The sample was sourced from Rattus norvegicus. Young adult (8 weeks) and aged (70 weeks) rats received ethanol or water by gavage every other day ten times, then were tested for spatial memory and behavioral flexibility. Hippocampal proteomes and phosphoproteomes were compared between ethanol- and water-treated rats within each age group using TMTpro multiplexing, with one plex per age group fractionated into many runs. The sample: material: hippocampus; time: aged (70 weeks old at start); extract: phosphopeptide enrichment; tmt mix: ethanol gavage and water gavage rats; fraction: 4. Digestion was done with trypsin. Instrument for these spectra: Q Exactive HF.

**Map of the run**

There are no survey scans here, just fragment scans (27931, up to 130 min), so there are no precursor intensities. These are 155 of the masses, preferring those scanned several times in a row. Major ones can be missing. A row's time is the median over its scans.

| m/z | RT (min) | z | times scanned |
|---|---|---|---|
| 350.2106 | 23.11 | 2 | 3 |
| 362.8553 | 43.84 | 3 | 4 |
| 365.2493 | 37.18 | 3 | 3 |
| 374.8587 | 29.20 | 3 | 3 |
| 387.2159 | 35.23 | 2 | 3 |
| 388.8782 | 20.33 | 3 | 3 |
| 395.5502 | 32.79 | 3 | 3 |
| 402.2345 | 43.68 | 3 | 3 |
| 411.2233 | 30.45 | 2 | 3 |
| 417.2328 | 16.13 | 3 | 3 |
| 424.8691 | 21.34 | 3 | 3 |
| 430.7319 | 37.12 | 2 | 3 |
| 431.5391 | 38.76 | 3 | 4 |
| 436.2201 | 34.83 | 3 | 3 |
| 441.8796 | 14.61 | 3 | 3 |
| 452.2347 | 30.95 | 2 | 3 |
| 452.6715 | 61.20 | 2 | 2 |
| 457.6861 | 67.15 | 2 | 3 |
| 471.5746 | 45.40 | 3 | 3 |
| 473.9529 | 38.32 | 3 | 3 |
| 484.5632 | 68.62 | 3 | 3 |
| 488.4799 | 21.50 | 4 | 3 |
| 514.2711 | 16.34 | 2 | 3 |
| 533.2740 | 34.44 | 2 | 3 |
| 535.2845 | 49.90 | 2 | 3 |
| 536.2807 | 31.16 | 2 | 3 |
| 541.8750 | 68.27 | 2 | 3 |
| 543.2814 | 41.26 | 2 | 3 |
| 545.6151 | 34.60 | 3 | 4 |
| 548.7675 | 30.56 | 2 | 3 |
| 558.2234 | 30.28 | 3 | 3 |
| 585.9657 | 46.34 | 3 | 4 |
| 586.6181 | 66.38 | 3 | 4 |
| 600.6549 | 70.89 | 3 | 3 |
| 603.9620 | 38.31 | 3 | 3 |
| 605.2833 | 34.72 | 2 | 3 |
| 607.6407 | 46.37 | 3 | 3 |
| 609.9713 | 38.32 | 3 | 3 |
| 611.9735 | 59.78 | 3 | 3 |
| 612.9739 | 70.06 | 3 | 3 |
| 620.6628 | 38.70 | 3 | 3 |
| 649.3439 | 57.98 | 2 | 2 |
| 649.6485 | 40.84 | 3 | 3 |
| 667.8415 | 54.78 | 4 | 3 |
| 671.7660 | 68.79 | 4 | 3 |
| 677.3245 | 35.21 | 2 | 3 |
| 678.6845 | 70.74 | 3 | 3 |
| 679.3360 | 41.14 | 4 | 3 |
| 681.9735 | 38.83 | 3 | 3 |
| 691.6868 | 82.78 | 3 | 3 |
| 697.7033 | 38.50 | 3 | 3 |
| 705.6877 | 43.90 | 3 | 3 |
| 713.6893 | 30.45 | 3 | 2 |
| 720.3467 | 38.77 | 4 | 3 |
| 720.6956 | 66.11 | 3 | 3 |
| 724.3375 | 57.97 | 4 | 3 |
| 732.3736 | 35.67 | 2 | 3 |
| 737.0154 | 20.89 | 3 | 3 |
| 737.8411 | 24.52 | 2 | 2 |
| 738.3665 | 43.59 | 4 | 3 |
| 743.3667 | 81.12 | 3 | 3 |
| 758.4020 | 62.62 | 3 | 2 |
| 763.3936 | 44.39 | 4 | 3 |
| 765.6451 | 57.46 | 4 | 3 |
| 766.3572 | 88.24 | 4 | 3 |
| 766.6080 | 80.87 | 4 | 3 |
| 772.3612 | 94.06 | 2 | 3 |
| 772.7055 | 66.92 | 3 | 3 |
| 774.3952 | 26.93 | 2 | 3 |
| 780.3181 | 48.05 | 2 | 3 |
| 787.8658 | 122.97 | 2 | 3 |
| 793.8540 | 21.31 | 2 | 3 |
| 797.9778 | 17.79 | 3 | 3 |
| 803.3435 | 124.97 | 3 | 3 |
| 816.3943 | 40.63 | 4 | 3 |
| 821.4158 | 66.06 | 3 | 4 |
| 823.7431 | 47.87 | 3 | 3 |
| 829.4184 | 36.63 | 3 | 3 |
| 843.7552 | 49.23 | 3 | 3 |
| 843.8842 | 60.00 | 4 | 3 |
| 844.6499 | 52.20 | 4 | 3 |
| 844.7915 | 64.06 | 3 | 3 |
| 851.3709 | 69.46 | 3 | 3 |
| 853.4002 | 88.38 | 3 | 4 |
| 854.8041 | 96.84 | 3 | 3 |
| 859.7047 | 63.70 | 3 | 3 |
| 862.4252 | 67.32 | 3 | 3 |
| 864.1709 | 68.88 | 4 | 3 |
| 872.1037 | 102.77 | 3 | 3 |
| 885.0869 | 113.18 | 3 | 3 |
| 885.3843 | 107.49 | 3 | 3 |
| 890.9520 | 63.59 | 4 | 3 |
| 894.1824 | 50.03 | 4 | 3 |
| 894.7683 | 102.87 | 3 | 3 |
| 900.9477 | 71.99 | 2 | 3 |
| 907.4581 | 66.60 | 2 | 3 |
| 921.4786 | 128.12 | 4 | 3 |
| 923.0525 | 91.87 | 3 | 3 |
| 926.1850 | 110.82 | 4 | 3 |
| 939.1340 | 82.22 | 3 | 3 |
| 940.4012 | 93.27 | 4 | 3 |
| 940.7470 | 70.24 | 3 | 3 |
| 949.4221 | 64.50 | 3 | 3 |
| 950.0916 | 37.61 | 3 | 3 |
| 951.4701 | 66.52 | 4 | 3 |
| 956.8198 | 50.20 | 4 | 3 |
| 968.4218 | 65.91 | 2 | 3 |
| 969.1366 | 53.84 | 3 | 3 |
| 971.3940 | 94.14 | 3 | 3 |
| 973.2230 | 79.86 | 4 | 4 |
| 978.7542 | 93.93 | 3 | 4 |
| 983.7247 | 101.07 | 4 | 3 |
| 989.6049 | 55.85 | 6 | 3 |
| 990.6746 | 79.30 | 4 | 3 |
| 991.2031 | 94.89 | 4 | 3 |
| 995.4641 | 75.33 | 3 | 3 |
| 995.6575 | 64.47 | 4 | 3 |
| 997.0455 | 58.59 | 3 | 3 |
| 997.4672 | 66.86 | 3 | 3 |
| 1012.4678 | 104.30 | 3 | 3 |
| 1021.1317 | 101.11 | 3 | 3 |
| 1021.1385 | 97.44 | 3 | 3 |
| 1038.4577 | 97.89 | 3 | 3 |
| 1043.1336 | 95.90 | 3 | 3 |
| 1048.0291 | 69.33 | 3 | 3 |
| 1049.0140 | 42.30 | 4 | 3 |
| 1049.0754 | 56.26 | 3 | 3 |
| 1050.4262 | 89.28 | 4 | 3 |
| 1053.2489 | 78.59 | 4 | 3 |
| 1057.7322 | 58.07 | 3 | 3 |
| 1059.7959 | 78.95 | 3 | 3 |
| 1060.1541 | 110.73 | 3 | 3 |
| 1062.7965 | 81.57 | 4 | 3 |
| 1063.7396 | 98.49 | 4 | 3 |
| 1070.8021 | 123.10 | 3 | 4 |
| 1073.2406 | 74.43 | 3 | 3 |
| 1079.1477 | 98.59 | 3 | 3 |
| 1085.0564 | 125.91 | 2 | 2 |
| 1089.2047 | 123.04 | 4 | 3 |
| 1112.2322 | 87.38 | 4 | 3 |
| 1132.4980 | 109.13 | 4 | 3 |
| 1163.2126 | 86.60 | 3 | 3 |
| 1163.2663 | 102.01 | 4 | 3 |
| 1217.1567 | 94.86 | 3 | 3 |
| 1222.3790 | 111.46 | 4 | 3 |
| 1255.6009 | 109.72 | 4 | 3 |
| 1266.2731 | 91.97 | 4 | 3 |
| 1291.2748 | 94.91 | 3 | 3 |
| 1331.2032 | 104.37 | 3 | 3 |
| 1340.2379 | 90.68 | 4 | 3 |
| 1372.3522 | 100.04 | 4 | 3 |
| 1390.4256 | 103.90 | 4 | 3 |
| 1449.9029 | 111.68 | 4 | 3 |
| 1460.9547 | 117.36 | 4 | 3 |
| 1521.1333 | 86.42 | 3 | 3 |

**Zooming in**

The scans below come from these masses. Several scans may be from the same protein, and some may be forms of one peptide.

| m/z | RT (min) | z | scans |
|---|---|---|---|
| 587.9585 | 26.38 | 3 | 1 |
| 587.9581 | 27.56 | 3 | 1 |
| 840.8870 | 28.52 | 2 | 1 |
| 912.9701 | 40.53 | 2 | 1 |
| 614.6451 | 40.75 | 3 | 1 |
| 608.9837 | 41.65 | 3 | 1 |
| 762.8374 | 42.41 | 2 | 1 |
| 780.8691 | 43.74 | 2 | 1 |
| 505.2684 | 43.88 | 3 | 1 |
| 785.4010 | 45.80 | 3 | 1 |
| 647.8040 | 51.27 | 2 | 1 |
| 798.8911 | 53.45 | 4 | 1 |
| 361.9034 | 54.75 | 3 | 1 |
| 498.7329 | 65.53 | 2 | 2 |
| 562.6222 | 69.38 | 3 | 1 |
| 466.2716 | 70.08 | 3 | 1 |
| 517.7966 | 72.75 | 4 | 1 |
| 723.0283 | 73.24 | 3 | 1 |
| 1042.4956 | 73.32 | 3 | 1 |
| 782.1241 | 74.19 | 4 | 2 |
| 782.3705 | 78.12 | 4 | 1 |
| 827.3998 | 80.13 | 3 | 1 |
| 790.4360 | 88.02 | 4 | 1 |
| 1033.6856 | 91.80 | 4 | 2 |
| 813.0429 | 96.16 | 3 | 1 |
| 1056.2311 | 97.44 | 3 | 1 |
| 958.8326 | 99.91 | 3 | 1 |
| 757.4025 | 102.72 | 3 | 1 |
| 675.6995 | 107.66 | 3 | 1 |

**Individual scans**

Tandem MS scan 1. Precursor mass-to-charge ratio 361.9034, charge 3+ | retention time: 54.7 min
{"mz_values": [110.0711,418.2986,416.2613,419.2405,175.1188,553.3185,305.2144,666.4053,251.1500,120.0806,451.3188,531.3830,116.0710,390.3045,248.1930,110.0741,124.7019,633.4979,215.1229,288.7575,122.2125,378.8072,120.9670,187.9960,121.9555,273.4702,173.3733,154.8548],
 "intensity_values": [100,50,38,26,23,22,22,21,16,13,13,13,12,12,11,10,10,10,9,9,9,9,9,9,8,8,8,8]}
Candidate: [+304.2071]-ILAGLHR (strong)
Peak annotations:
y1 +R 175.1188
y5 553.3185
y6 +L 666.4053
b1 +[+304.2071]-I 418.2986
b2 +L 531.3830
a1 390.3045
int LH 251.1500
H immonium 110.0711
cleaved tag 305.2144

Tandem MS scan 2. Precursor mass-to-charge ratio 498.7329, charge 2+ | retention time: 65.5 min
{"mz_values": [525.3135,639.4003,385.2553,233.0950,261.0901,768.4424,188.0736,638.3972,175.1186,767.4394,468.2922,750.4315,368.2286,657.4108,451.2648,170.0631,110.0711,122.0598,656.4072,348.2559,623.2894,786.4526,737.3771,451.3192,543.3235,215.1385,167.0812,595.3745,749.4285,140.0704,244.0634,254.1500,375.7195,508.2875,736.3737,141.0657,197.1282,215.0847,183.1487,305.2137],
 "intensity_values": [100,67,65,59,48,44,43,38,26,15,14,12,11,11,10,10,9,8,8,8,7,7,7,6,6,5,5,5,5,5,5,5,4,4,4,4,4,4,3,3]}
Candidate: [+42.0106]-AM[+15.9949]IPAS[+79.9663]LR (strong)
Peak annotations:
y1 +R 175.1186
y5 623.2894
y6 +I 736.3737
b2 +[+42.0106]-AM[+15.9949] 261.0901
y5-H3PO4 525.3135
y6-H3PO4 638.3972
a2 233.0950

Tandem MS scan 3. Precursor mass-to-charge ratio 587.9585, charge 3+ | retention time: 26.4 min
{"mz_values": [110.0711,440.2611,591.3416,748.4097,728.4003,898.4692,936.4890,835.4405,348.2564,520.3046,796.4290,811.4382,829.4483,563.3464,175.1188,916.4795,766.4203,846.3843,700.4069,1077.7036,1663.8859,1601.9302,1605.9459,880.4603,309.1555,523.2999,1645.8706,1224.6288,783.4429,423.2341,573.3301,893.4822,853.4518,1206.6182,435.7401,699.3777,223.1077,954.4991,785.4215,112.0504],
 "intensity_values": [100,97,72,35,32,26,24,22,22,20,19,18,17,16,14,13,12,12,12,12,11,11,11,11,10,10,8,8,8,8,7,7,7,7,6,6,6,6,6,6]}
Candidate: [+304.2071]-GASAHTSPQT[+79.9663]PPAR (very strong)
Peak annotations:
y1 +R 175.1188
y4 +PPA 440.2611
y7 +PQT[+79.9663] 846.3843
b3 +[+304.2071]-GAS 520.3046
b4 +A 591.3416
b5 +H 728.4003
b6 +T 829.4483
b7 +S 916.4795
y4-NH3 423.2341
y5-H3PO4 523.2999
y7-H3PO4 748.4097
y8-H3PO4 835.4405
y9-H3PO4 936.4890
b4-H2O 573.3301
b6-H2O 811.4382
b7-H2O 898.4692
b10-H3PO4 1224.6288
a4 563.3464
a5 700.4069
H immonium 110.0711

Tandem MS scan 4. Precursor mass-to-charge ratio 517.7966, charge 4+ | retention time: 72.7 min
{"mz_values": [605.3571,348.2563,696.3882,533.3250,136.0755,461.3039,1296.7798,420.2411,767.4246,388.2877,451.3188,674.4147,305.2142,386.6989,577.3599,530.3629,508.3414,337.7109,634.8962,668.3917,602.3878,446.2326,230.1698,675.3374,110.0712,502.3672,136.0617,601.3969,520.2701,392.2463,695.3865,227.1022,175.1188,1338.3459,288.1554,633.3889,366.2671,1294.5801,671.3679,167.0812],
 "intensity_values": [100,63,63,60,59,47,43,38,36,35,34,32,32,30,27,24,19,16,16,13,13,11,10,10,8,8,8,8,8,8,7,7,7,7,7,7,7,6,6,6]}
Candidate: [+304.2071]-DLYAPK[+304.2071]PS[+79.9663]GK[+304.2071] (very strong)
Peak annotations:
y1 +K[+304.2071] 451.3188
y2 +G 508.3414
y3 +S[+79.9663] 675.3374
y4^2 +P 386.6989
b1 +[+304.2071]-D 420.2411
b2 +L 533.3250
b3 +Y 696.3882
b4 +A 767.4246
b6 +PK[+304.2071] 1296.7798
y3-H3PO4 577.3599
y4-H3PO4 674.4147
y4-H3PO4^2 337.7109
y6-H3PO4^2 602.3878
a1 392.2463
a3 668.3917
int PK[+304.2071]-CO 502.3672
int PK[+304.2071] 530.3629
int APK[+304.2071] 601.3969
Y immonium 136.0755
cleaved tag 305.2142

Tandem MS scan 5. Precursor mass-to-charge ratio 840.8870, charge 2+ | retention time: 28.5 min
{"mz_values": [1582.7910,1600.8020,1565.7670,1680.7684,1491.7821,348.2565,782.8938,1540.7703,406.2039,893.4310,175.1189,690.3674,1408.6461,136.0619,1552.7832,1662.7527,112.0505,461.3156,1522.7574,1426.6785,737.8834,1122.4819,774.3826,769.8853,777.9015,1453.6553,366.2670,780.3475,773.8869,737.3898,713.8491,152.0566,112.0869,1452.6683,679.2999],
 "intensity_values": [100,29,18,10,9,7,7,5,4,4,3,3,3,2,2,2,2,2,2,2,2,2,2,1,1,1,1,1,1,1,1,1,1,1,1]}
Candidate: [+304.2071]-RC[+57.0215]S[+79.9663]LTGSEGSSR (strong)
Peak annotations:
y1 +R 175.1189
y4 +GSS 406.2039
y7 +GSE 679.2999
y8 +T 780.3475
y9 +L 893.4310
b1 +[+304.2071]-R 461.3156
y11-H3PO4 1122.4819
b3-H3PO4 690.3674
precursor 1680.7684
R-NH3 immonium 112.0869

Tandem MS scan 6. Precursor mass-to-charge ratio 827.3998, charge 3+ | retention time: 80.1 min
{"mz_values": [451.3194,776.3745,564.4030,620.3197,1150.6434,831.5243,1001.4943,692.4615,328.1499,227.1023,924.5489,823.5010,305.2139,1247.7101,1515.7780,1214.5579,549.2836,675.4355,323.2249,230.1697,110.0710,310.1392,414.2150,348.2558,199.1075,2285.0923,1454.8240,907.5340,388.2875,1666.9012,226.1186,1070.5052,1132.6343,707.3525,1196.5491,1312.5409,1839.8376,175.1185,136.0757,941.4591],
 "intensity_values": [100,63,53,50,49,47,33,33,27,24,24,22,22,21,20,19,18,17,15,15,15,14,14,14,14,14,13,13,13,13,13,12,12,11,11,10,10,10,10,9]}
Candidate: [+304.2071]-EDASS[+79.9663]PSQGSPETMQLK[+304.2071] (strong)
Peak annotations:
y1 +K[+304.2071] 451.3194
y2 +L 564.4030
y3 +Q 692.4615
y4 +M 823.5010
y5 +T 924.5489
y7 +PE 1150.6434
b2 +[+304.2071]-ED 549.2836
b3 +A 620.3197
b4 +S 707.3525
y3-NH3 675.4355
y7-H2O 1132.6343
b5-H3PO4 776.3745
b10-H2O 1312.5409
int PE-CO 199.1075
int PE 227.1023
int PET-H2O 310.1392
int PET 328.1499
cleaved tag 305.2139

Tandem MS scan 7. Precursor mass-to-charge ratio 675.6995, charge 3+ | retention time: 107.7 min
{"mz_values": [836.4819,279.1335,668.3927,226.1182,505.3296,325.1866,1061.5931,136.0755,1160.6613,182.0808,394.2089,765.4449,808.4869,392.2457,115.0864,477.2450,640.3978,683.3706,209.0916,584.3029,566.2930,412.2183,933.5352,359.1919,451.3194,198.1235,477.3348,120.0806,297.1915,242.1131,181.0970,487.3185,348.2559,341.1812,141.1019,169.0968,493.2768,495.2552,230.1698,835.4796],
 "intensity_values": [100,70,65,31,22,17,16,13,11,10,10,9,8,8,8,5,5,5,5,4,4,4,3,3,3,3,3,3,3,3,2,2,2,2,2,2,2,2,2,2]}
Candidate: none found

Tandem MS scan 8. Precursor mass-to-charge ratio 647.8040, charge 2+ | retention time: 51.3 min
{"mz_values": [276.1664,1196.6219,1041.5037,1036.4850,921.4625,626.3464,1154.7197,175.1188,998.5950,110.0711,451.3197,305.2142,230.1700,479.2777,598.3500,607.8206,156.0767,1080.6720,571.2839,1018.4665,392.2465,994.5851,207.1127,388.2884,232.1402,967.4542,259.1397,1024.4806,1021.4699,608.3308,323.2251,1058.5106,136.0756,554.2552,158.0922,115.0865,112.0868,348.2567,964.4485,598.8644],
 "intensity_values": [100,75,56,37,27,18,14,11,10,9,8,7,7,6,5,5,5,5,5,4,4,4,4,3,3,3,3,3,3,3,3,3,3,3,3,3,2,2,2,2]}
Candidate: [+304.2071]-SSFPT[+79.9663]DTR (very strong)
Peak annotations:
y1 +R 175.1188
y2 +T 276.1664
b1 +[+304.2071]-S 392.2465
b2 +S 479.2777
b3 +F 626.3464
y1-NH3 158.0922
y2-NH3 259.1397
y5-H3PO4 571.2839
b3-H2O 608.3308
b6-H3PO4 921.4625
a3 598.3500
R-NH3 immonium 112.0868
cleaved tag 305.2142

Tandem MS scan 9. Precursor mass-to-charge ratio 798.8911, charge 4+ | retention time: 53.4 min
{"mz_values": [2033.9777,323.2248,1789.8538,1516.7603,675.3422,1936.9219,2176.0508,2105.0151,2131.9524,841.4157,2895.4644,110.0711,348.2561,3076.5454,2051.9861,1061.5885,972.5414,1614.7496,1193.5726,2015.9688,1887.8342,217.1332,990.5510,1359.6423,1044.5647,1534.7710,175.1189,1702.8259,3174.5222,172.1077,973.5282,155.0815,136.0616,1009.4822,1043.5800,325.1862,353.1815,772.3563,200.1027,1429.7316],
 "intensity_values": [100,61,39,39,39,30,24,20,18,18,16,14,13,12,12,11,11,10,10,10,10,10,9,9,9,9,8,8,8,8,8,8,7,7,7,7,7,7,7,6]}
Candidate: [+304.2071]-QAGLSSAAAPFSADSPRPTHPS[+79.9663]PQSSTR (strong)
Peak annotations:
y1 +R 175.1189
y6 675.3422
y14 1614.7496
y17 +SAD 1887.8342
y19 +PF 2131.9524
b8 990.5510
b9 +A 1061.5885
y8-H3PO4 841.4157
y13-H3PO4 1429.7316
y14-H3PO4 1516.7603
y16-H3PO4 1702.8259
y17-H3PO4 1789.8538
y18-H3PO4 1936.9219
y19-H3PO4 2033.9777
y20-H3PO4 2105.0151
y21-H3PO4 2176.0508
b8-H2O 972.5414
b8-NH3 973.5282
b9-H2O 1043.5800
b9-NH3 1044.5647
H immonium 110.0711

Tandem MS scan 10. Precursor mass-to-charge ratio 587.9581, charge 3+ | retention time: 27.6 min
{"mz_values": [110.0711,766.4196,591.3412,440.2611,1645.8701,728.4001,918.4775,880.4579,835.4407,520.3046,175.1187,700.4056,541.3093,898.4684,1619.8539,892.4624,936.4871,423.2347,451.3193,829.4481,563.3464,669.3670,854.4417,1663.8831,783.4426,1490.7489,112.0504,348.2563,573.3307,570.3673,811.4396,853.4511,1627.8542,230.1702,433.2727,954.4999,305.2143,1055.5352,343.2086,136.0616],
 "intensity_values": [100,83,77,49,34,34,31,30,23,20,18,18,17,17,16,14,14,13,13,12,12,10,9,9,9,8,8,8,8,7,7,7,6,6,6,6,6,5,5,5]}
The same precursor as scan 3. A modification may sit on another residue here, which would move the fragments between the two sites. Recurring here: that scan's b3, b4, b5, b6, y1 and y4.
Candidate: [+304.2071]-GASAHTS[+79.9663]PQTPPAR (very strong)
Peak annotations:
y1 +R 175.1187
y3 +PA 343.2086
y4 +P 440.2611
y5 +T 541.3093
y6 +Q 669.3670
y7 +P 766.4196
b2 +[+304.2071]-GA 433.2727
b3 +S 520.3046
b4 +A 591.3412
b5 +H 728.4001
b6 +T 829.4481
y4-NH3 423.2347
y8-H3PO4 835.4407
y9-H3PO4 936.4871
b4-H2O 573.3307
b6-H2O 811.4396
b7-H3PO4 898.4684
a4 563.3464
a5 700.4056
H immonium 110.0711
cleaved tag 305.2143

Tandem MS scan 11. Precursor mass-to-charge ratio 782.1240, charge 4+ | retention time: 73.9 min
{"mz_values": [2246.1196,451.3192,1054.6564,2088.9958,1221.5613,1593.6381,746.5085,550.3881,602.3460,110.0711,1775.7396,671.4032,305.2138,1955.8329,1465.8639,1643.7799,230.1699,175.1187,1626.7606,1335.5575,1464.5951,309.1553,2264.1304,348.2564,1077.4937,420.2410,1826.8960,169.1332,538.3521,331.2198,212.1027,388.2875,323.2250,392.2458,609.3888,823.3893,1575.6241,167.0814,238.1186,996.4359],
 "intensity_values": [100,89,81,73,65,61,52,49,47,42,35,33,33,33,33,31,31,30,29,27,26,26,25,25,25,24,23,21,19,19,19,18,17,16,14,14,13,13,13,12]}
Candidate: [+304.2071]-SNSQC[+57.0215]DSHDEEIS[+79.9663]PTPPNPVVK[+304.2071] (moderate); or [+304.2071]-SNSQC[+57.0215]DSHDEEISPT[+79.9663]PPNPVVK[+304.2071] (very weak)
Same sequence; the site is what is uncertain.
Peak annotations, assuming the first:
y1 +K[+304.2071] 451.3192
y2 +V 550.3881
y4 +PV 746.5085
y7 +PPN 1054.6564
b1 +[+304.2071]-S 392.2458
b6 996.4359
b9 +SHD 1335.5575
b10 +E 1464.5951
b11 +E 1593.6381
b11-H2O 1575.6241
b13-H3PO4 1775.7396
int PPN 309.1553
H immonium 110.0711
cleaved tag 305.2138

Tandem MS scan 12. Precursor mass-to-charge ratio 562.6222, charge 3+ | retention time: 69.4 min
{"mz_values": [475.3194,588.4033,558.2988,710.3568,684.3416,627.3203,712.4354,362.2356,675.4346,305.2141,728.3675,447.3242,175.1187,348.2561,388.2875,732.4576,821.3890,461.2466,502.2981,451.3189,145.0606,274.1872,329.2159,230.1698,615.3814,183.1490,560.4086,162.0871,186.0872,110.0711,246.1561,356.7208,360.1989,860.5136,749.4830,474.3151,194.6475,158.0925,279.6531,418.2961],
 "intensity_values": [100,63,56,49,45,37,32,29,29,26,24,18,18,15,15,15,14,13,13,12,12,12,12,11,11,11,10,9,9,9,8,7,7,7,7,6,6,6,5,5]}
Candidate: [+304.2071]-GLLSGQTS[+79.9663]PTNAR (very strong)
Peak annotations:
y1 +R 175.1187
y2 +A 246.1561
y3 +N 360.1989
y4 +T 461.2466
y5 +P 558.2988
y5^2 279.6531
b1 +[+304.2071]-G 362.2356
b2 +L 475.3194
b3 +L 588.4033
b4 +S 675.4346
b5 +G 732.4576
b6 +Q 860.5136
y1-NH3 158.0925
y6-H3PO4 627.3203
y7-H3PO4 728.3675
a2 447.3242
a3 560.4086
int SG 145.0606
int GQ 186.0872
cleaved tag 305.2141

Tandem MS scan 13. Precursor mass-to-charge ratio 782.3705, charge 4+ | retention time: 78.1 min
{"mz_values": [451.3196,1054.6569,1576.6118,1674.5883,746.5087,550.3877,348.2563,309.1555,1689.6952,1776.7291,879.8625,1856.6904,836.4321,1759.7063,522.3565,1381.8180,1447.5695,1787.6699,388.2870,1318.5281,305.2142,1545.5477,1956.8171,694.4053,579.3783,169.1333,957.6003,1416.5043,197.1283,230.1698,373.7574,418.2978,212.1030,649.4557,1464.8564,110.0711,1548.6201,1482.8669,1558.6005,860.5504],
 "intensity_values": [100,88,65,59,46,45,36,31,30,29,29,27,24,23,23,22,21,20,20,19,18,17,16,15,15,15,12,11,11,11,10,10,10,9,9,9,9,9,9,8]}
Candidate: [+304.2071]-S[+79.9663]N[+0.9840]SQC[+57.0215]DSHDEEISPTPPNPVVK[+304.2071] (moderate); or [+304.2071]-S[+79.9663]NSQ[+0.9840]C[+57.0215]DSHDEEISPTPPNPVVK[+304.2071] (very weak)
Peak annotations, assuming the first:
y1 +K[+304.2071] 451.3196
y2 +V 550.3877
y3 +V 649.4557
y4 +P 746.5087
y4^2 373.7574
y5 +N 860.5504
y6 +P 957.6003
y7 +P 1054.6569
b9 1416.5043
b10 +E 1545.5477
b11 +E 1674.5883
b12 +I 1787.6699
b9-H3PO4 1318.5281
b10-H3PO4 1447.5695
b11-H3PO4 1576.6118
b12-H3PO4 1689.6952
b13-H3PO4 1776.7291
b13-H2O 1856.6904
int PV-CO 169.1333
int PV 197.1283
int PN 212.1030
int PPN 309.1555
H immonium 110.0711
cleaved tag 305.2142

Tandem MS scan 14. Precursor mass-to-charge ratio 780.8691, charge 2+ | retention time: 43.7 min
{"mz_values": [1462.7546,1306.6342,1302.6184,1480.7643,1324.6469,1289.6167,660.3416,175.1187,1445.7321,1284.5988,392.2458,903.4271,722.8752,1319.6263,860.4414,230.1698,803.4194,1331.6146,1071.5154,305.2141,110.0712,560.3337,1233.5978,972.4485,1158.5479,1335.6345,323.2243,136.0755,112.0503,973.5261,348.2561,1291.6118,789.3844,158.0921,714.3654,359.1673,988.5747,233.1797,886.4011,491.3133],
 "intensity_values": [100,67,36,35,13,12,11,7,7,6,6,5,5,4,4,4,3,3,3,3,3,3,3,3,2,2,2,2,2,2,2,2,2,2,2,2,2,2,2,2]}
Candidate: [+304.2071]-SVS[+79.9663]NEGLNNSR (strong)
Peak annotations:
y1 +R 175.1187
y6 660.3416
y7 +E 789.3844
y8 +N 903.4271
b1 +[+304.2071]-S 392.2458
b2 +V 491.3133
y1-NH3 158.0921
y3-NH3 359.1673
y8-NH3 886.4011
y9-H3PO4 972.4485
b3-H3PO4 560.3337
b5-H3PO4 803.4194
b6-H3PO4 860.4414
b7-H3PO4 973.5261
cleaved tag 305.2141

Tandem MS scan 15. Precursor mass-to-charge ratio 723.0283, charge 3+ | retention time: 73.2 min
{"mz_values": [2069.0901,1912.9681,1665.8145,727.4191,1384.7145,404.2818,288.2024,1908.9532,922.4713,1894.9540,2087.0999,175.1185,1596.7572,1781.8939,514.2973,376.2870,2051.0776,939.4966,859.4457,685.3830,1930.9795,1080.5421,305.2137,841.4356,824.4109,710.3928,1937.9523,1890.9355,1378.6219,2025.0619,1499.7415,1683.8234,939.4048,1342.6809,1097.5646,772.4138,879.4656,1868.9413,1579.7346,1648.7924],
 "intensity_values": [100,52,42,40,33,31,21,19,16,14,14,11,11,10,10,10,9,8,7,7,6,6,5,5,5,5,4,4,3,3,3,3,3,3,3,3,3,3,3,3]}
Candidate: [+304.2071]-VPS[+79.9663]DSSLGTPDGRPELR (very strong)
Peak annotations:
y1 +R 175.1185
y2 +L 288.2024
y4 +PE 514.2973
y6 +GR 727.4191
y8 +PD 939.4966
y10 +GT 1097.5646
y13 +SSL 1384.7145
y14 +D 1499.7415
b1 +[+304.2071]-V 404.2818
y6-NH3 710.3928
y8-NH3 922.4713
y10-NH3 1080.5421
y16-H3PO4 1665.8145
b4-H3PO4 685.3830
b5-H3PO4 772.4138
b6-H3PO4 859.4457
b6-H2O 939.4048
b11-H3PO4 1342.6809
b15-H3PO4 1781.8939
a1 376.2870
cleaved tag 305.2137

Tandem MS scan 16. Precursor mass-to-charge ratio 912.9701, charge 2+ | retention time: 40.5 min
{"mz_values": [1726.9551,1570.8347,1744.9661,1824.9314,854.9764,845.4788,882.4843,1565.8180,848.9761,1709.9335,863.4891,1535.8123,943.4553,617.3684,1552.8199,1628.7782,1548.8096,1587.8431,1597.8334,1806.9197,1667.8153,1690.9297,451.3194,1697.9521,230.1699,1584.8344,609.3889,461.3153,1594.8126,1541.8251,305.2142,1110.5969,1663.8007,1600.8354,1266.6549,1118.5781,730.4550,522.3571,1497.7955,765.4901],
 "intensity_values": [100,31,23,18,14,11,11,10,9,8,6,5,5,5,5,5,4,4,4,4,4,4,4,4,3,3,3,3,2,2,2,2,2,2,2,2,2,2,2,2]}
Candidate: [+304.2071]-RSS[+79.9663]LDGSESAK[+304.2071] (weak); or [+304.2071]-RS[+79.9663]SLDGSESAK[+304.2071] (weak)
Same sequence; the site is what is uncertain.
Peak annotations, assuming the first:
y1 +K[+304.2071] 451.3194
y2 +A 522.3571
y3 +S 609.3889
y6 +GSE 882.4843
y8 +LD 1110.5969
b1 +[+304.2071]-R 461.3153
b5 943.4553
y10-H3PO4 1266.6549
b3-H3PO4 617.3684
b4-H3PO4 730.4550
b5-H3PO4 845.4788
b8-H3PO4 1118.5781
precursor 1824.9314
cleaved tag 305.2142

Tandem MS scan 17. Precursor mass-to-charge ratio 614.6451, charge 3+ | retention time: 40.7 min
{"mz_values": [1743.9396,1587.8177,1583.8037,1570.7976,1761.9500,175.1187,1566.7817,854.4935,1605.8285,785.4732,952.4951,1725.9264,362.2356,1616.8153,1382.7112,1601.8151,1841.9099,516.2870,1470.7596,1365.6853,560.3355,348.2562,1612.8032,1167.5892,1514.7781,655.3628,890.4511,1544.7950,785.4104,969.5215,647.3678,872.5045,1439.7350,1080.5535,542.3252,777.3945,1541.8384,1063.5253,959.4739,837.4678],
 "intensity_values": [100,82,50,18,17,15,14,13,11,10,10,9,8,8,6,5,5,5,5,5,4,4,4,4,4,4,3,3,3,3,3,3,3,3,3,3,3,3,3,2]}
Candidate: [+304.2071]-GPTSQDS[+79.9663]IRNQVR (very strong)
Peak annotations:
y1 +R 175.1187
y4 +NQV 516.2870
y6 +IR 785.4732
b1 +[+304.2071]-G 362.2356
b3 +PT 560.3355
b4 +S 647.3678
b6 +QD 890.4511
y5-NH3 655.3628
y7-H3PO4 854.4935
y8-H3PO4 969.5215
y12-H3PO4 1382.7112
b3-H2O 542.3252
b7-H3PO4 959.4739
b11-H3PO4 1470.7596
b12-H3PO4^2 785.4104
precursor 1841.9099

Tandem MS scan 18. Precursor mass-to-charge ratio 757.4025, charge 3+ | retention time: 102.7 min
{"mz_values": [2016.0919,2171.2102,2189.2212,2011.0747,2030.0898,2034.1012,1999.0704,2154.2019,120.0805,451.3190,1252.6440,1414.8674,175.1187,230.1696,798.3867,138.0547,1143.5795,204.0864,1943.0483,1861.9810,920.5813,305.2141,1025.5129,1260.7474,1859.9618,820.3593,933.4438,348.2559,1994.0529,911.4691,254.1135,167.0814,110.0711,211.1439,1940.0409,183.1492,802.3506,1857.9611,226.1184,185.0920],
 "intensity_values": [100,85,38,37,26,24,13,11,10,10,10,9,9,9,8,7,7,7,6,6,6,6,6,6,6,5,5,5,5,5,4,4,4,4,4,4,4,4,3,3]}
Candidate: [+304.2071]-GK[+304.2071]GS[+79.9663]GGLNLGNFFASR (strong)
Peak annotations:
y1 +R 175.1187
y7 798.3867
y8 +L 911.4691
y9 +N 1025.5129
y12 +GGL 1252.6440
b4-H3PO4 920.5813
F immonium 120.0805
cleaved tag 305.2141

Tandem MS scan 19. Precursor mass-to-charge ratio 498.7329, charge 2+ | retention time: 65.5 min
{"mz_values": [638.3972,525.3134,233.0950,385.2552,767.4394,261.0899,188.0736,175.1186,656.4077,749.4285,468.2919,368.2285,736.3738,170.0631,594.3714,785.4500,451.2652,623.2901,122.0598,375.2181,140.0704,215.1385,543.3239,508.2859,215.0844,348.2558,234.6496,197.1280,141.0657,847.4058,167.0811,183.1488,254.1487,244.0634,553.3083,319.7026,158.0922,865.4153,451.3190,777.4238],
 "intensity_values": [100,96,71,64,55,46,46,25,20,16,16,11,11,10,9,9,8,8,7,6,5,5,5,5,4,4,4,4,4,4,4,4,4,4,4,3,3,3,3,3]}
Same precursor as scan 2 and at about the same time. Recurring here: that scan's b2, y1, y5 and y6.
Candidate: [+42.0106]-AM[+15.9949]IPAS[+79.9663]LR (strong)
Peak annotations:
y1 +R 175.1186
y5 623.2901
y6 +I 736.3738
b2 +[+42.0106]-AM[+15.9949] 261.0899
y1-NH3 158.0922
y5-H3PO4 525.3134
y6-H3PO4 638.3972
y6-H3PO4^2 319.7026
y7-H2O 865.4153
a2 233.0950

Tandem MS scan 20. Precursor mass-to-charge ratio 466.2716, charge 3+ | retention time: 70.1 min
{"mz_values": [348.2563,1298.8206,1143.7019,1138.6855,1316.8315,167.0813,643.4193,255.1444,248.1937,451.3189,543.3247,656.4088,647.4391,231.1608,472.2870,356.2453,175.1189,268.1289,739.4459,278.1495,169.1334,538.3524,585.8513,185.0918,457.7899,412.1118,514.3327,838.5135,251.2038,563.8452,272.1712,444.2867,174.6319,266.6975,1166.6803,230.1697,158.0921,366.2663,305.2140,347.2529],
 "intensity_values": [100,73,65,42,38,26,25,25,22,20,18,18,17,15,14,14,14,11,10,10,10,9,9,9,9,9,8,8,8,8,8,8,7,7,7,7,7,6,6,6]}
Candidate: [+304.2071]-RVT[+79.9663]IASLPR (very strong)
Peak annotations:
y1 +R 175.1189
y2 +P 272.1712
y4 +SL 472.2870
y5 +A 543.3247
y6 +I 656.4088
b1^2 +[+304.2071]-R 231.1608
y1-NH3 158.0921
y2-NH3 255.1444
y7-H3PO4 739.4459
y8-H3PO4 838.5135
b3-H3PO4 643.4193
b6-H3PO4^2 457.7899
b7-H3PO4^2 514.3327
cleaved tag 305.2140

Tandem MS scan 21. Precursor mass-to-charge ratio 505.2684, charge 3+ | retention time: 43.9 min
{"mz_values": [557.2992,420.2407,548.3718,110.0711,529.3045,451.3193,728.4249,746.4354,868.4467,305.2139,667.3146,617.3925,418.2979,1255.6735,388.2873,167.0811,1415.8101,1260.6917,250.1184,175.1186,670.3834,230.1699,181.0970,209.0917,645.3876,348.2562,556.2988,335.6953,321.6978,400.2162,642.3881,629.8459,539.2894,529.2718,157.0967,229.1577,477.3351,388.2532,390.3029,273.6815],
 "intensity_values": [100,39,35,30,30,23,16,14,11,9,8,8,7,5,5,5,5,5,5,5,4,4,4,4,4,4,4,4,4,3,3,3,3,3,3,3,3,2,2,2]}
Candidate: [+304.2071]-DHIES[+79.9663]PK[+304.2071] (very strong)
Peak annotations:
y1 +K[+304.2071] 451.3193
y2 +P 548.3718
b1 +[+304.2071]-D 420.2407
b2 +H 557.2992
b3 +I 670.3834
b3^2 335.6953
b4^2 +E 400.2162
y3-H3PO4 617.3925
y4-H3PO4 746.4354
b2-H2O 539.2894
b5-H3PO4 868.4467
a2 529.3045
a3 642.3881
H immonium 110.0711
cleaved tag 305.2139

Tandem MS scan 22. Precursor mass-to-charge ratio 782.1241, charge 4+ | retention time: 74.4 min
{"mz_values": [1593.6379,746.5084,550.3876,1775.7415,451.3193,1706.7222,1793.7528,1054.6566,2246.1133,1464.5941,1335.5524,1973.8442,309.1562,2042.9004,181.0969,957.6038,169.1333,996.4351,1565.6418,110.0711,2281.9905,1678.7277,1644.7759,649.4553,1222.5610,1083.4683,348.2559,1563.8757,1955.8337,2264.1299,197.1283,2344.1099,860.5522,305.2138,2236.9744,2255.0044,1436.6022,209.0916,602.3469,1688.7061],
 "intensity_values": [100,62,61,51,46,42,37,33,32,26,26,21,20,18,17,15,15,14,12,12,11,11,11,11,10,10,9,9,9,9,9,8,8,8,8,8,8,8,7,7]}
Candidate: [+304.2071]-SNSQC[+57.0215]DSHDEEISPT[+79.9663]PPNPVVK[+304.2071] (strong); or [+304.2071]-SNSQC[+57.0215]DSHDEEIS[+79.9663]PTPPNPVVK[+304.2071] (very weak)
Same sequence; the site is what is uncertain.
Peak annotations, assuming the first:
y1 +K[+304.2071] 451.3193
y2 +V 550.3876
y3 +V 649.4553
y4 +P 746.5084
y5 +N 860.5522
y6 +P 957.6038
y7 +P 1054.6566
b6 996.4351
b7 +S 1083.4683
b9 +HD 1335.5524
b10 +E 1464.5941
b11 +E 1593.6379
b12 +I 1706.7222
b13 +S 1793.7528
b12-H2O 1688.7061
b13-H2O 1775.7415
b15-H3PO4 1973.8442
b18-H3PO4 2281.9905
a10 1436.6022
a11 1565.6418
a12 1678.7277
int PV-CO 169.1333
int PV 197.1283
int PPN 309.1562
H immonium 110.0711
cleaved tag 305.2138

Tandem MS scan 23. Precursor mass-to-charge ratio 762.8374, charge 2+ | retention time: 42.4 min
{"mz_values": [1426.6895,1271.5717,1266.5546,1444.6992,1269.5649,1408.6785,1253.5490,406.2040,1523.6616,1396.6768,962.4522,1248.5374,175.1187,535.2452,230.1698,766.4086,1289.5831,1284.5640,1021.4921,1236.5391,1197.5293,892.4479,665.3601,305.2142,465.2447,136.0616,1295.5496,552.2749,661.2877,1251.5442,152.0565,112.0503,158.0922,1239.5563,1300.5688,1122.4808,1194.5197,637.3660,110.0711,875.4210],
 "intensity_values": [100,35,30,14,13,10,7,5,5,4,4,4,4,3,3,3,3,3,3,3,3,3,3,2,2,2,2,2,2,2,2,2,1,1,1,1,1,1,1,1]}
Candidate: [+304.2071]-C[+57.0215]SLTGS[+79.9663]EGSSR (strong)
Peak annotations:
y1 +R 175.1187
y4 +GSS 406.2040
y5 +E 535.2452
b1 +[+304.2071]-C[+57.0215] 465.2447
b2 +S 552.2749
b3 +L 665.3601
b4 +T 766.4086
y1-NH3 158.0922
y7-H3PO4 661.2877
y9-H3PO4 875.4210
y10-H3PO4 962.4522
b6-H3PO4 892.4479
b7-H3PO4 1021.4921
a3 637.3660
cleaved tag 305.2142

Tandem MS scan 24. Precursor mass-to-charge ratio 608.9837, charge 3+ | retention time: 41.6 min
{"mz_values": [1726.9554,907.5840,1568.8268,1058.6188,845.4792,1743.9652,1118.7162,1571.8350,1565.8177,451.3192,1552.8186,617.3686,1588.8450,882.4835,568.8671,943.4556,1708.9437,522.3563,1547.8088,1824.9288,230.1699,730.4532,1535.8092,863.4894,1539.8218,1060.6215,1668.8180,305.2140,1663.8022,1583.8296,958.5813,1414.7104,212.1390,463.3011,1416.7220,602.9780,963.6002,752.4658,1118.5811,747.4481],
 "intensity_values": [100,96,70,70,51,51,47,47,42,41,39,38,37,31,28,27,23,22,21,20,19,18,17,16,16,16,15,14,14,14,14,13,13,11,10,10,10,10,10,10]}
Candidate: [+304.2071]-RSS[+79.9663]LDGSESAK[+304.2071] (weak); or [+304.2071]-RS[+79.9663]SLDGSESAK[+304.2071] (weak); or [+304.2071]-RSSLDGSES[+79.9663]AK[+304.2071] (very weak)
Same sequence; the site is what is uncertain.
Peak annotations, assuming the first:
y1 +K[+304.2071] 451.3192
y2 +A 522.3563
y6 882.4835
b5 943.4556
b3-H3PO4 617.3686
b4-H3PO4 730.4532
b5-H3PO4 845.4792
b8-H3PO4 1118.5811
precursor-H2O^3 602.9780
precursor 1824.9288
cleaved tag 305.2140

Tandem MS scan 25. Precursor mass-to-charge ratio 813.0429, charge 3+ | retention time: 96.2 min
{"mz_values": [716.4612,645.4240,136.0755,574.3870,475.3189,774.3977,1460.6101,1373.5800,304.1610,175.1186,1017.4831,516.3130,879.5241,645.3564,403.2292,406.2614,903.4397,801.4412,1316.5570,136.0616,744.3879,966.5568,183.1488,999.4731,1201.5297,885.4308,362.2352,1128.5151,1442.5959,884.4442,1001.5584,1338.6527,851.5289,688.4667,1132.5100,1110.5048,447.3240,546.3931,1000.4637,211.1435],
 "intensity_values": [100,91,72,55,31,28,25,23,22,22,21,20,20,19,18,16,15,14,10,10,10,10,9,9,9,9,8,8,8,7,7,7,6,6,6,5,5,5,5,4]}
Candidate: [+304.2071]-GLVAAYSGDS[+79.9663]DNEEELVER (very strong)
Peak annotations:
y1 +R 175.1186
y2 +E 304.1610
y3 +V 403.2292
y4 +L 516.3130
y5 +E 645.3564
y6 +E 774.3977
y7 +E 903.4397
y8 +N 1017.4831
y9 +D 1132.5100
b1 +[+304.2071]-G 362.2352
b2 +L 475.3189
b3 +V 574.3870
b4 +A 645.4240
b5 +A 716.4612
b6 +Y 879.5241
b7 +S 966.5568
y7-H2O 885.4308
y8-H2O 999.4731
y8-NH3 1000.4637
y10-H3PO4 1201.5297
y11-H3PO4 1316.5570
y12-H3PO4 1373.5800
y13-H3PO4 1460.6101
a2 447.3240
a3 546.3931
a5 688.4667
a6 851.5289
Y immonium 136.0755

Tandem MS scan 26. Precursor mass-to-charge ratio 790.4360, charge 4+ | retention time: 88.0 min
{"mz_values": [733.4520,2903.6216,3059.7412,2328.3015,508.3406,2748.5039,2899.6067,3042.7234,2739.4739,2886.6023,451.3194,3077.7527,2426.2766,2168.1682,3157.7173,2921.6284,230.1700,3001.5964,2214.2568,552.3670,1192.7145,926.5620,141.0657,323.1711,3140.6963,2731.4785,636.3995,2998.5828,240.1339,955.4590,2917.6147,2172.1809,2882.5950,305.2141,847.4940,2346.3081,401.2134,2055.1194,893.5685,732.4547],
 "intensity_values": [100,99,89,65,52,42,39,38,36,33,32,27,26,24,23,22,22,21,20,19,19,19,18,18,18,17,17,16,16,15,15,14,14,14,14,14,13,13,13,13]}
Candidate: [+304.2071]-SK[+304.2071]S[+79.9663]LADIK[+304.2071]ESMENPQGK[+304.2071] (moderate); or [+304.2071]-S[+79.9663]K[+304.2071]SLADIK[+304.2071]ESMENPQGK[+304.2071] (very weak)
Same sequence; the site is what is uncertain.
Peak annotations, assuming the first:
y1 +K[+304.2071] 451.3194
y2 +G 508.3406
y3 +Q 636.3995
y4 +P 733.4520
y5 +N 847.4940
y14 2168.1682
b13 2426.2766
b3-H3PO4 893.5685
b6-H3PO4 1192.7145
b12-H3PO4 2214.2568
b13-H3PO4 2328.3015
int ADIK[+304.2071] 732.4547
cleaved tag 305.2141

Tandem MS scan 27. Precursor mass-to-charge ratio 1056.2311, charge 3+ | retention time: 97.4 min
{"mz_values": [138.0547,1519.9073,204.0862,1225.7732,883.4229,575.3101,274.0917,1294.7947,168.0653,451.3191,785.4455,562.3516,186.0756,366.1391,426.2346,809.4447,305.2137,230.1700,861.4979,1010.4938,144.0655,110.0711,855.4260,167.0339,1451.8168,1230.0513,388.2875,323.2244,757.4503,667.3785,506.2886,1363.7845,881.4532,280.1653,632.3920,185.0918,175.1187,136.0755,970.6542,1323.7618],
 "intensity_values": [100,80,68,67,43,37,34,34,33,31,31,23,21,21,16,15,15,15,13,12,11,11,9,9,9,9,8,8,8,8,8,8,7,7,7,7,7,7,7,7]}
Candidate: [+304.2071]-SNS[+79.9663]PLPSIQLQPQS[+79.9663]PSASK[+304.2071]K[+304.2071] (strong)
Peak annotations:
y1 +K[+304.2071] 451.3191
y3 +SK[+304.2071] 970.6542
y6 +PSA 1225.7732
y9^2 +PQS[+79.9663] 809.4447
b2 +[+304.2071]-SN 506.2886
b5 +S[+79.9663]PL 883.4229
y7-H3PO4 1294.7947
y9-H3PO4 1519.9073
b3-H3PO4 575.3101
b5-H3PO4 785.4455
b10-H3PO4 1323.7618
b11-H3PO4 1451.8168
a5 855.4260
int PS 185.0918
int PSIQ 426.2346
int PSIQLQ 667.3785
cleaved tag 305.2137

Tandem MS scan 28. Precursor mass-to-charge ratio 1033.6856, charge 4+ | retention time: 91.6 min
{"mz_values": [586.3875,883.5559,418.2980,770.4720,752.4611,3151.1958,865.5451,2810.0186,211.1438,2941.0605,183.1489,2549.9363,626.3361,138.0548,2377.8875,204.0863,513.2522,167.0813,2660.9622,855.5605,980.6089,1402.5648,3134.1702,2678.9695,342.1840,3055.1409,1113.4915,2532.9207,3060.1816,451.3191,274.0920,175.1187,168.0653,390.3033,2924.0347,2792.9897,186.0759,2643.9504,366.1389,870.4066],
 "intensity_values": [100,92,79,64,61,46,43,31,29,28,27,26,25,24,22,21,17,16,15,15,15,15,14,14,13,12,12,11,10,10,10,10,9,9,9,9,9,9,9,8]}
Candidate: [+304.2071]-LPAPSLPLMMEGN[+0.9840]GNGHEHC[+57.0215]S[+79.9663]DC[+57.0215]ENEEDISHNR (moderate); or [+304.2071]-LPAPSLPLMMEGNGN[+0.9840]GHEHC[+57.0215]S[+79.9663]DC[+57.0215]ENEEDISHNR (very weak)
Peak annotations, assuming the first:
y1 +R 175.1187
y4 +SHN 513.2522
y5 +I 626.3361
y7 +ED 870.4066
y9 +NE 1113.4915
y11 +C[+57.0215]E 1402.5648
b1 +[+304.2071]-L 418.2980
b3 +PA 586.3875
b5 +PS 770.4720
b6 +L 883.5559
b7 +P 980.6089
y20-H3PO4 2377.8875
y22-H3PO4 2549.9363
y23-H3PO4 2678.9695
y24-H3PO4 2810.0186
y25-H3PO4 2941.0605
y27-H3PO4 3151.1958
b5-H2O 752.4611
b6-H2O 865.5451
a1 390.3033
a6 855.5605
int LP-CO 183.1489
int LP 211.1438
int PLM 342.1840

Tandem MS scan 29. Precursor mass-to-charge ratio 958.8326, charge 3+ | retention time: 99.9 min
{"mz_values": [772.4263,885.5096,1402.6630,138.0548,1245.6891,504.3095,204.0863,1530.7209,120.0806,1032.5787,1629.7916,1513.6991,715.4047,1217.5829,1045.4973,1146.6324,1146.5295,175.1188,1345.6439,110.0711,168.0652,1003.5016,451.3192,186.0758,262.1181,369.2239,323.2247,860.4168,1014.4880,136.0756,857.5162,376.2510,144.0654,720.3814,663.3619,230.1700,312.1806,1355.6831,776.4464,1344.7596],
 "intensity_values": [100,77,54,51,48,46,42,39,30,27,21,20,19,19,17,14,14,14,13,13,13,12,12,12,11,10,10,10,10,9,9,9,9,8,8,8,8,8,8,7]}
Candidate: [+304.2071]-AGAPNGLFNVVQGGAATGQFLC[+57.0215]QHR (very strong)
Peak annotations:
y1 +R 175.1188
y2 +H 312.1806
y6 860.4168
y8 +GQ 1045.4973
y10 +AT 1217.5829
y12 +GA 1345.6439
y13 +G 1402.6630
y14 +Q 1530.7209
y15 +V 1629.7916
b1 +[+304.2071]-A 376.2510
b3 +GA 504.3095
b5 +PN 715.4047
b6 +G 772.4263
b7 +L 885.5096
b8 +F 1032.5787
b10 +NV 1245.6891
b11 +V 1344.7596
y14-NH3 1513.6991
a7 857.5162
int FN 262.1181
H immonium 110.0711
F immonium 120.0806

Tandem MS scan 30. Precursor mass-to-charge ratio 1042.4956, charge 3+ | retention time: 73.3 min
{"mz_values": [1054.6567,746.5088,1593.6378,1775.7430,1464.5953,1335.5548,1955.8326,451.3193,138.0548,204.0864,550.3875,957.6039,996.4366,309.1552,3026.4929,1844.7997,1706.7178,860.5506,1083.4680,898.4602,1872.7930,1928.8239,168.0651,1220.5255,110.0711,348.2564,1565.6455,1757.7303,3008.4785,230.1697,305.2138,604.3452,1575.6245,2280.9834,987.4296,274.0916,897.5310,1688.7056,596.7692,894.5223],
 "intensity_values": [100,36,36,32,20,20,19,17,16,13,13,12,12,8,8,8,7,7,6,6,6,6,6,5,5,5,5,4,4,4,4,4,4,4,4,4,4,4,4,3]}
Same neutral mass as scan 22, at another charge. A modification may sit on another residue here, which would move the fragments between the two sites. The peaks in common include that scan's b11, b12, y1, y2, y4, y5, y6 and y7.
Candidate: [+304.2071]-SNSQC[+57.0215]DSHDEEIS[+79.9663]PTPPNPVVK[+304.2071] (strong); or [+304.2071]-SNSQC[+57.0215]DSHDEEISPT[+79.9663]PPNPVVK[+304.2071] (very weak)
Same sequence; the site is what is uncertain.
Peak annotations, assuming the first:
y1 +K[+304.2071] 451.3193
y2 +V 550.3875
y4 +PV 746.5088
y5 +N 860.5506
y6 +P 957.6039
y7 +P 1054.6567
b6 996.4366
b7 +S 1083.4680
b8 +H 1220.5255
b9 +D 1335.5548
b10 +E 1464.5953
b11 +E 1593.6378
b12 +I 1706.7178
b11-H2O 1575.6245
b12-H2O 1688.7056
b13-H3PO4 1775.7430
b14-H3PO4 1872.7930
b15-H3PO4^2 987.4296
a11 1565.6455
int PPN 309.1552
int PPNPVV 604.3452
H immonium 110.0711
cleaved tag 305.2138

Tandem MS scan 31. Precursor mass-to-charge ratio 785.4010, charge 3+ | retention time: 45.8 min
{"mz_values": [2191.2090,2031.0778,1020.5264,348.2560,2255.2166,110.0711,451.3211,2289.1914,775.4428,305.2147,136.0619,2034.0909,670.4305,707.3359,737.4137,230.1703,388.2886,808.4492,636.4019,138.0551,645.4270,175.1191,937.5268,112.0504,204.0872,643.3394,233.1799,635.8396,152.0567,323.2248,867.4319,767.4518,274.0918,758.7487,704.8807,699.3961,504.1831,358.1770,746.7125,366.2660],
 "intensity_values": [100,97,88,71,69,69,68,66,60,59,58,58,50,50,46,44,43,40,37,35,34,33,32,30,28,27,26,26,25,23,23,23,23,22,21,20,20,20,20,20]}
Candidate: [+304.2071]-EM[+15.9949]GS[+79.9663]PK[+304.2071]PDGDQGK[+304.2071] (strong)
Peak annotations:
y1 +K[+304.2071] 451.3211
y3 +QG 636.4019
y5 +GD 808.4492
y7 +PD 1020.5264
y9^2 +PK[+304.2071] 775.4428
b4-H3PO4 707.3359
cleaved tag 305.2147

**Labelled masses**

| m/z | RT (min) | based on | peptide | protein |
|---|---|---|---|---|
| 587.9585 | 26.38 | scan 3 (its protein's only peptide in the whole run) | [+304.2071]-GASAHTSPQT[+79.9663]PPAR | Garnl3 (rests on one peptide) |
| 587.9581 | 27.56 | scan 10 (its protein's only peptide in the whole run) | [+304.2071]-GASAHTS[+79.9663]PQTPPAR | Garnl3 (rests on one peptide) |
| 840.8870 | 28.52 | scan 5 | [+304.2071]-RC[+57.0215]S[+79.9663]LTGSEGSSR | Gpr162 |
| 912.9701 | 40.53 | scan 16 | [+304.2071]-RSS[+79.9663]LDGSESAK[+304.2071] (site uncertain) | Gpr162 |
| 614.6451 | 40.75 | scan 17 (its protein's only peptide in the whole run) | [+304.2071]-GPTSQDS[+79.9663]IRNQVR | Ubxn6 (rests on one peptide) |
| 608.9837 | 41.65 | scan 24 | [+304.2071]-RSS[+79.9663]LDGSESAK[+304.2071] (site uncertain) | Gpr162 |
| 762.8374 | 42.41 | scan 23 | [+304.2071]-C[+57.0215]SLTGS[+79.9663]EGSSR | Gpr162 |
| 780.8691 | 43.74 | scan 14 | [+304.2071]-SVS[+79.9663]NEGLNNSR | Camsap2 |
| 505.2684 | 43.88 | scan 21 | [+304.2071]-DHIES[+79.9663]PK[+304.2071] | Camsap2 |
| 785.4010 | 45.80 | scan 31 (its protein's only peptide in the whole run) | [+304.2071]-EM[+15.9949]GS[+79.9663]PK[+304.2071]PDGDQGK[+304.2071] | Erich3 (rests on one peptide) |
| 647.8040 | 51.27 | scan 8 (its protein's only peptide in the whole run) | [+304.2071]-SSFPT[+79.9663]DTR | Hecw2 (rests on one peptide) |
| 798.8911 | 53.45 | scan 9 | [+304.2071]-QAGLSSAAAPFSADSPRPTHPS[+79.9663]PQSSTR | Camsap2 |
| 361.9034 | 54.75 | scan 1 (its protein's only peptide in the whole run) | [+304.2071]-ILAGLHR | Arap1 (rests on one peptide) |
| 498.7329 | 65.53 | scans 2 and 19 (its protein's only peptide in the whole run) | [+42.0106]-AM[+15.9949]IPAS[+79.9663]LR | C19h16orf95 (rests on one peptide) |
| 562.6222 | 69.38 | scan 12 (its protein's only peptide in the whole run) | [+304.2071]-GLLSGQTS[+79.9663]PTNAR | Borcs5 (rests on one peptide) |
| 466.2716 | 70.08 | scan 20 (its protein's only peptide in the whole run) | [+304.2071]-RVT[+79.9663]IASLPR | Irag2 (rests on one peptide) |
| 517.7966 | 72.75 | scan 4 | [+304.2071]-DLYAPK[+304.2071]PS[+79.9663]GK[+304.2071] | Pcdh1 |
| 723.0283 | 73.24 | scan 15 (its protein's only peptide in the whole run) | [+304.2071]-VPS[+79.9663]DSSLGTPDGRPELR | Trip10 (rests on one peptide) |
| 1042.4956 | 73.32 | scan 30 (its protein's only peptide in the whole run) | [+304.2071]-SNSQC[+57.0215]DSHDEEIS[+79.9663]PTPPNPVVK[+304.2071] (site uncertain) | Prkar1b (rests on one peptide) |
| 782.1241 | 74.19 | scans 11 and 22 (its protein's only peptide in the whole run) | [+304.2071]-SNSQC[+57.0215]DSHDEEISPT[+79.9663]PPNPVVK[+304.2071] (site uncertain) | Prkar1b (rests on one peptide) |
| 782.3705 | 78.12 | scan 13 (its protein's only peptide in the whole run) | [+304.2071]-S[+79.9663]N[+0.9840]SQC[+57.0215]DSHDEEISPTPPNPVVK[+304.2071] (uncertain) | Prkar1b (rests on one peptide) |
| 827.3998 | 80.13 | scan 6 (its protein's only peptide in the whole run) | [+304.2071]-EDASS[+79.9663]PSQGSPETMQLK[+304.2071] | Slc7a6 (rests on one peptide) |
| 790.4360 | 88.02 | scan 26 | [+304.2071]-SK[+304.2071]S[+79.9663]LADIK[+304.2071]ESMENPQGK[+304.2071] (site uncertain) | Camsap2 |
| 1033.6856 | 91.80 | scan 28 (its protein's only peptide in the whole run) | [+304.2071]-LPAPSLPLMMEGN[+0.9840]GNGHEHC[+57.0215]S[+79.9663]DC[+57.0215]ENEEDISHNR (uncertain) | Nmt1 (rests on one peptide) |
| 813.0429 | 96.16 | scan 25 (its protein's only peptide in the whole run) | [+304.2071]-GLVAAYSGDS[+79.9663]DNEEELVER | Rbm5 (rests on one peptide) |
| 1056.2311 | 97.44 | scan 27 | [+304.2071]-SNS[+79.9663]PLPSIQLQPQS[+79.9663]PSASK[+304.2071]K[+304.2071] | Pcdh1 |
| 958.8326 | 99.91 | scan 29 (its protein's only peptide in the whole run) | [+304.2071]-AGAPNGLFNVVQGGAATGQFLC[+57.0215]QHR | Aldh9a1 (rests on one peptide) |
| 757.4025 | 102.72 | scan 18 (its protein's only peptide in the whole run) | [+304.2071]-GK[+304.2071]GS[+79.9663]GGLNLGNFFASR | Pam (rests on one peptide) |
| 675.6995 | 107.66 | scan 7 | unknown | - |

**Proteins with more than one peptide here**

- Scans 4 and 27: 2 peptides of Protocadherin 1 (Pcdh1, A0A8I5XVV3). These scans cover residues 888-897 and 964-983 of its 1231 residues.
- Scans 5, 16, 23 and 24: 3 peptides of G protein-coupled receptor 162 (Gpr162, D4AAS1). These scans cover residues 254-264 and 571-582 of its 600 residues.
- Scans 9, 14, 21 and 26: 4 peptides of Calmodulin-regulated spectrin-associated protein 2 (Camsap2, D4AEC2). These scans cover residues 448-458, 825-841, 931-958 and 1253-1259 of its 1470 residues.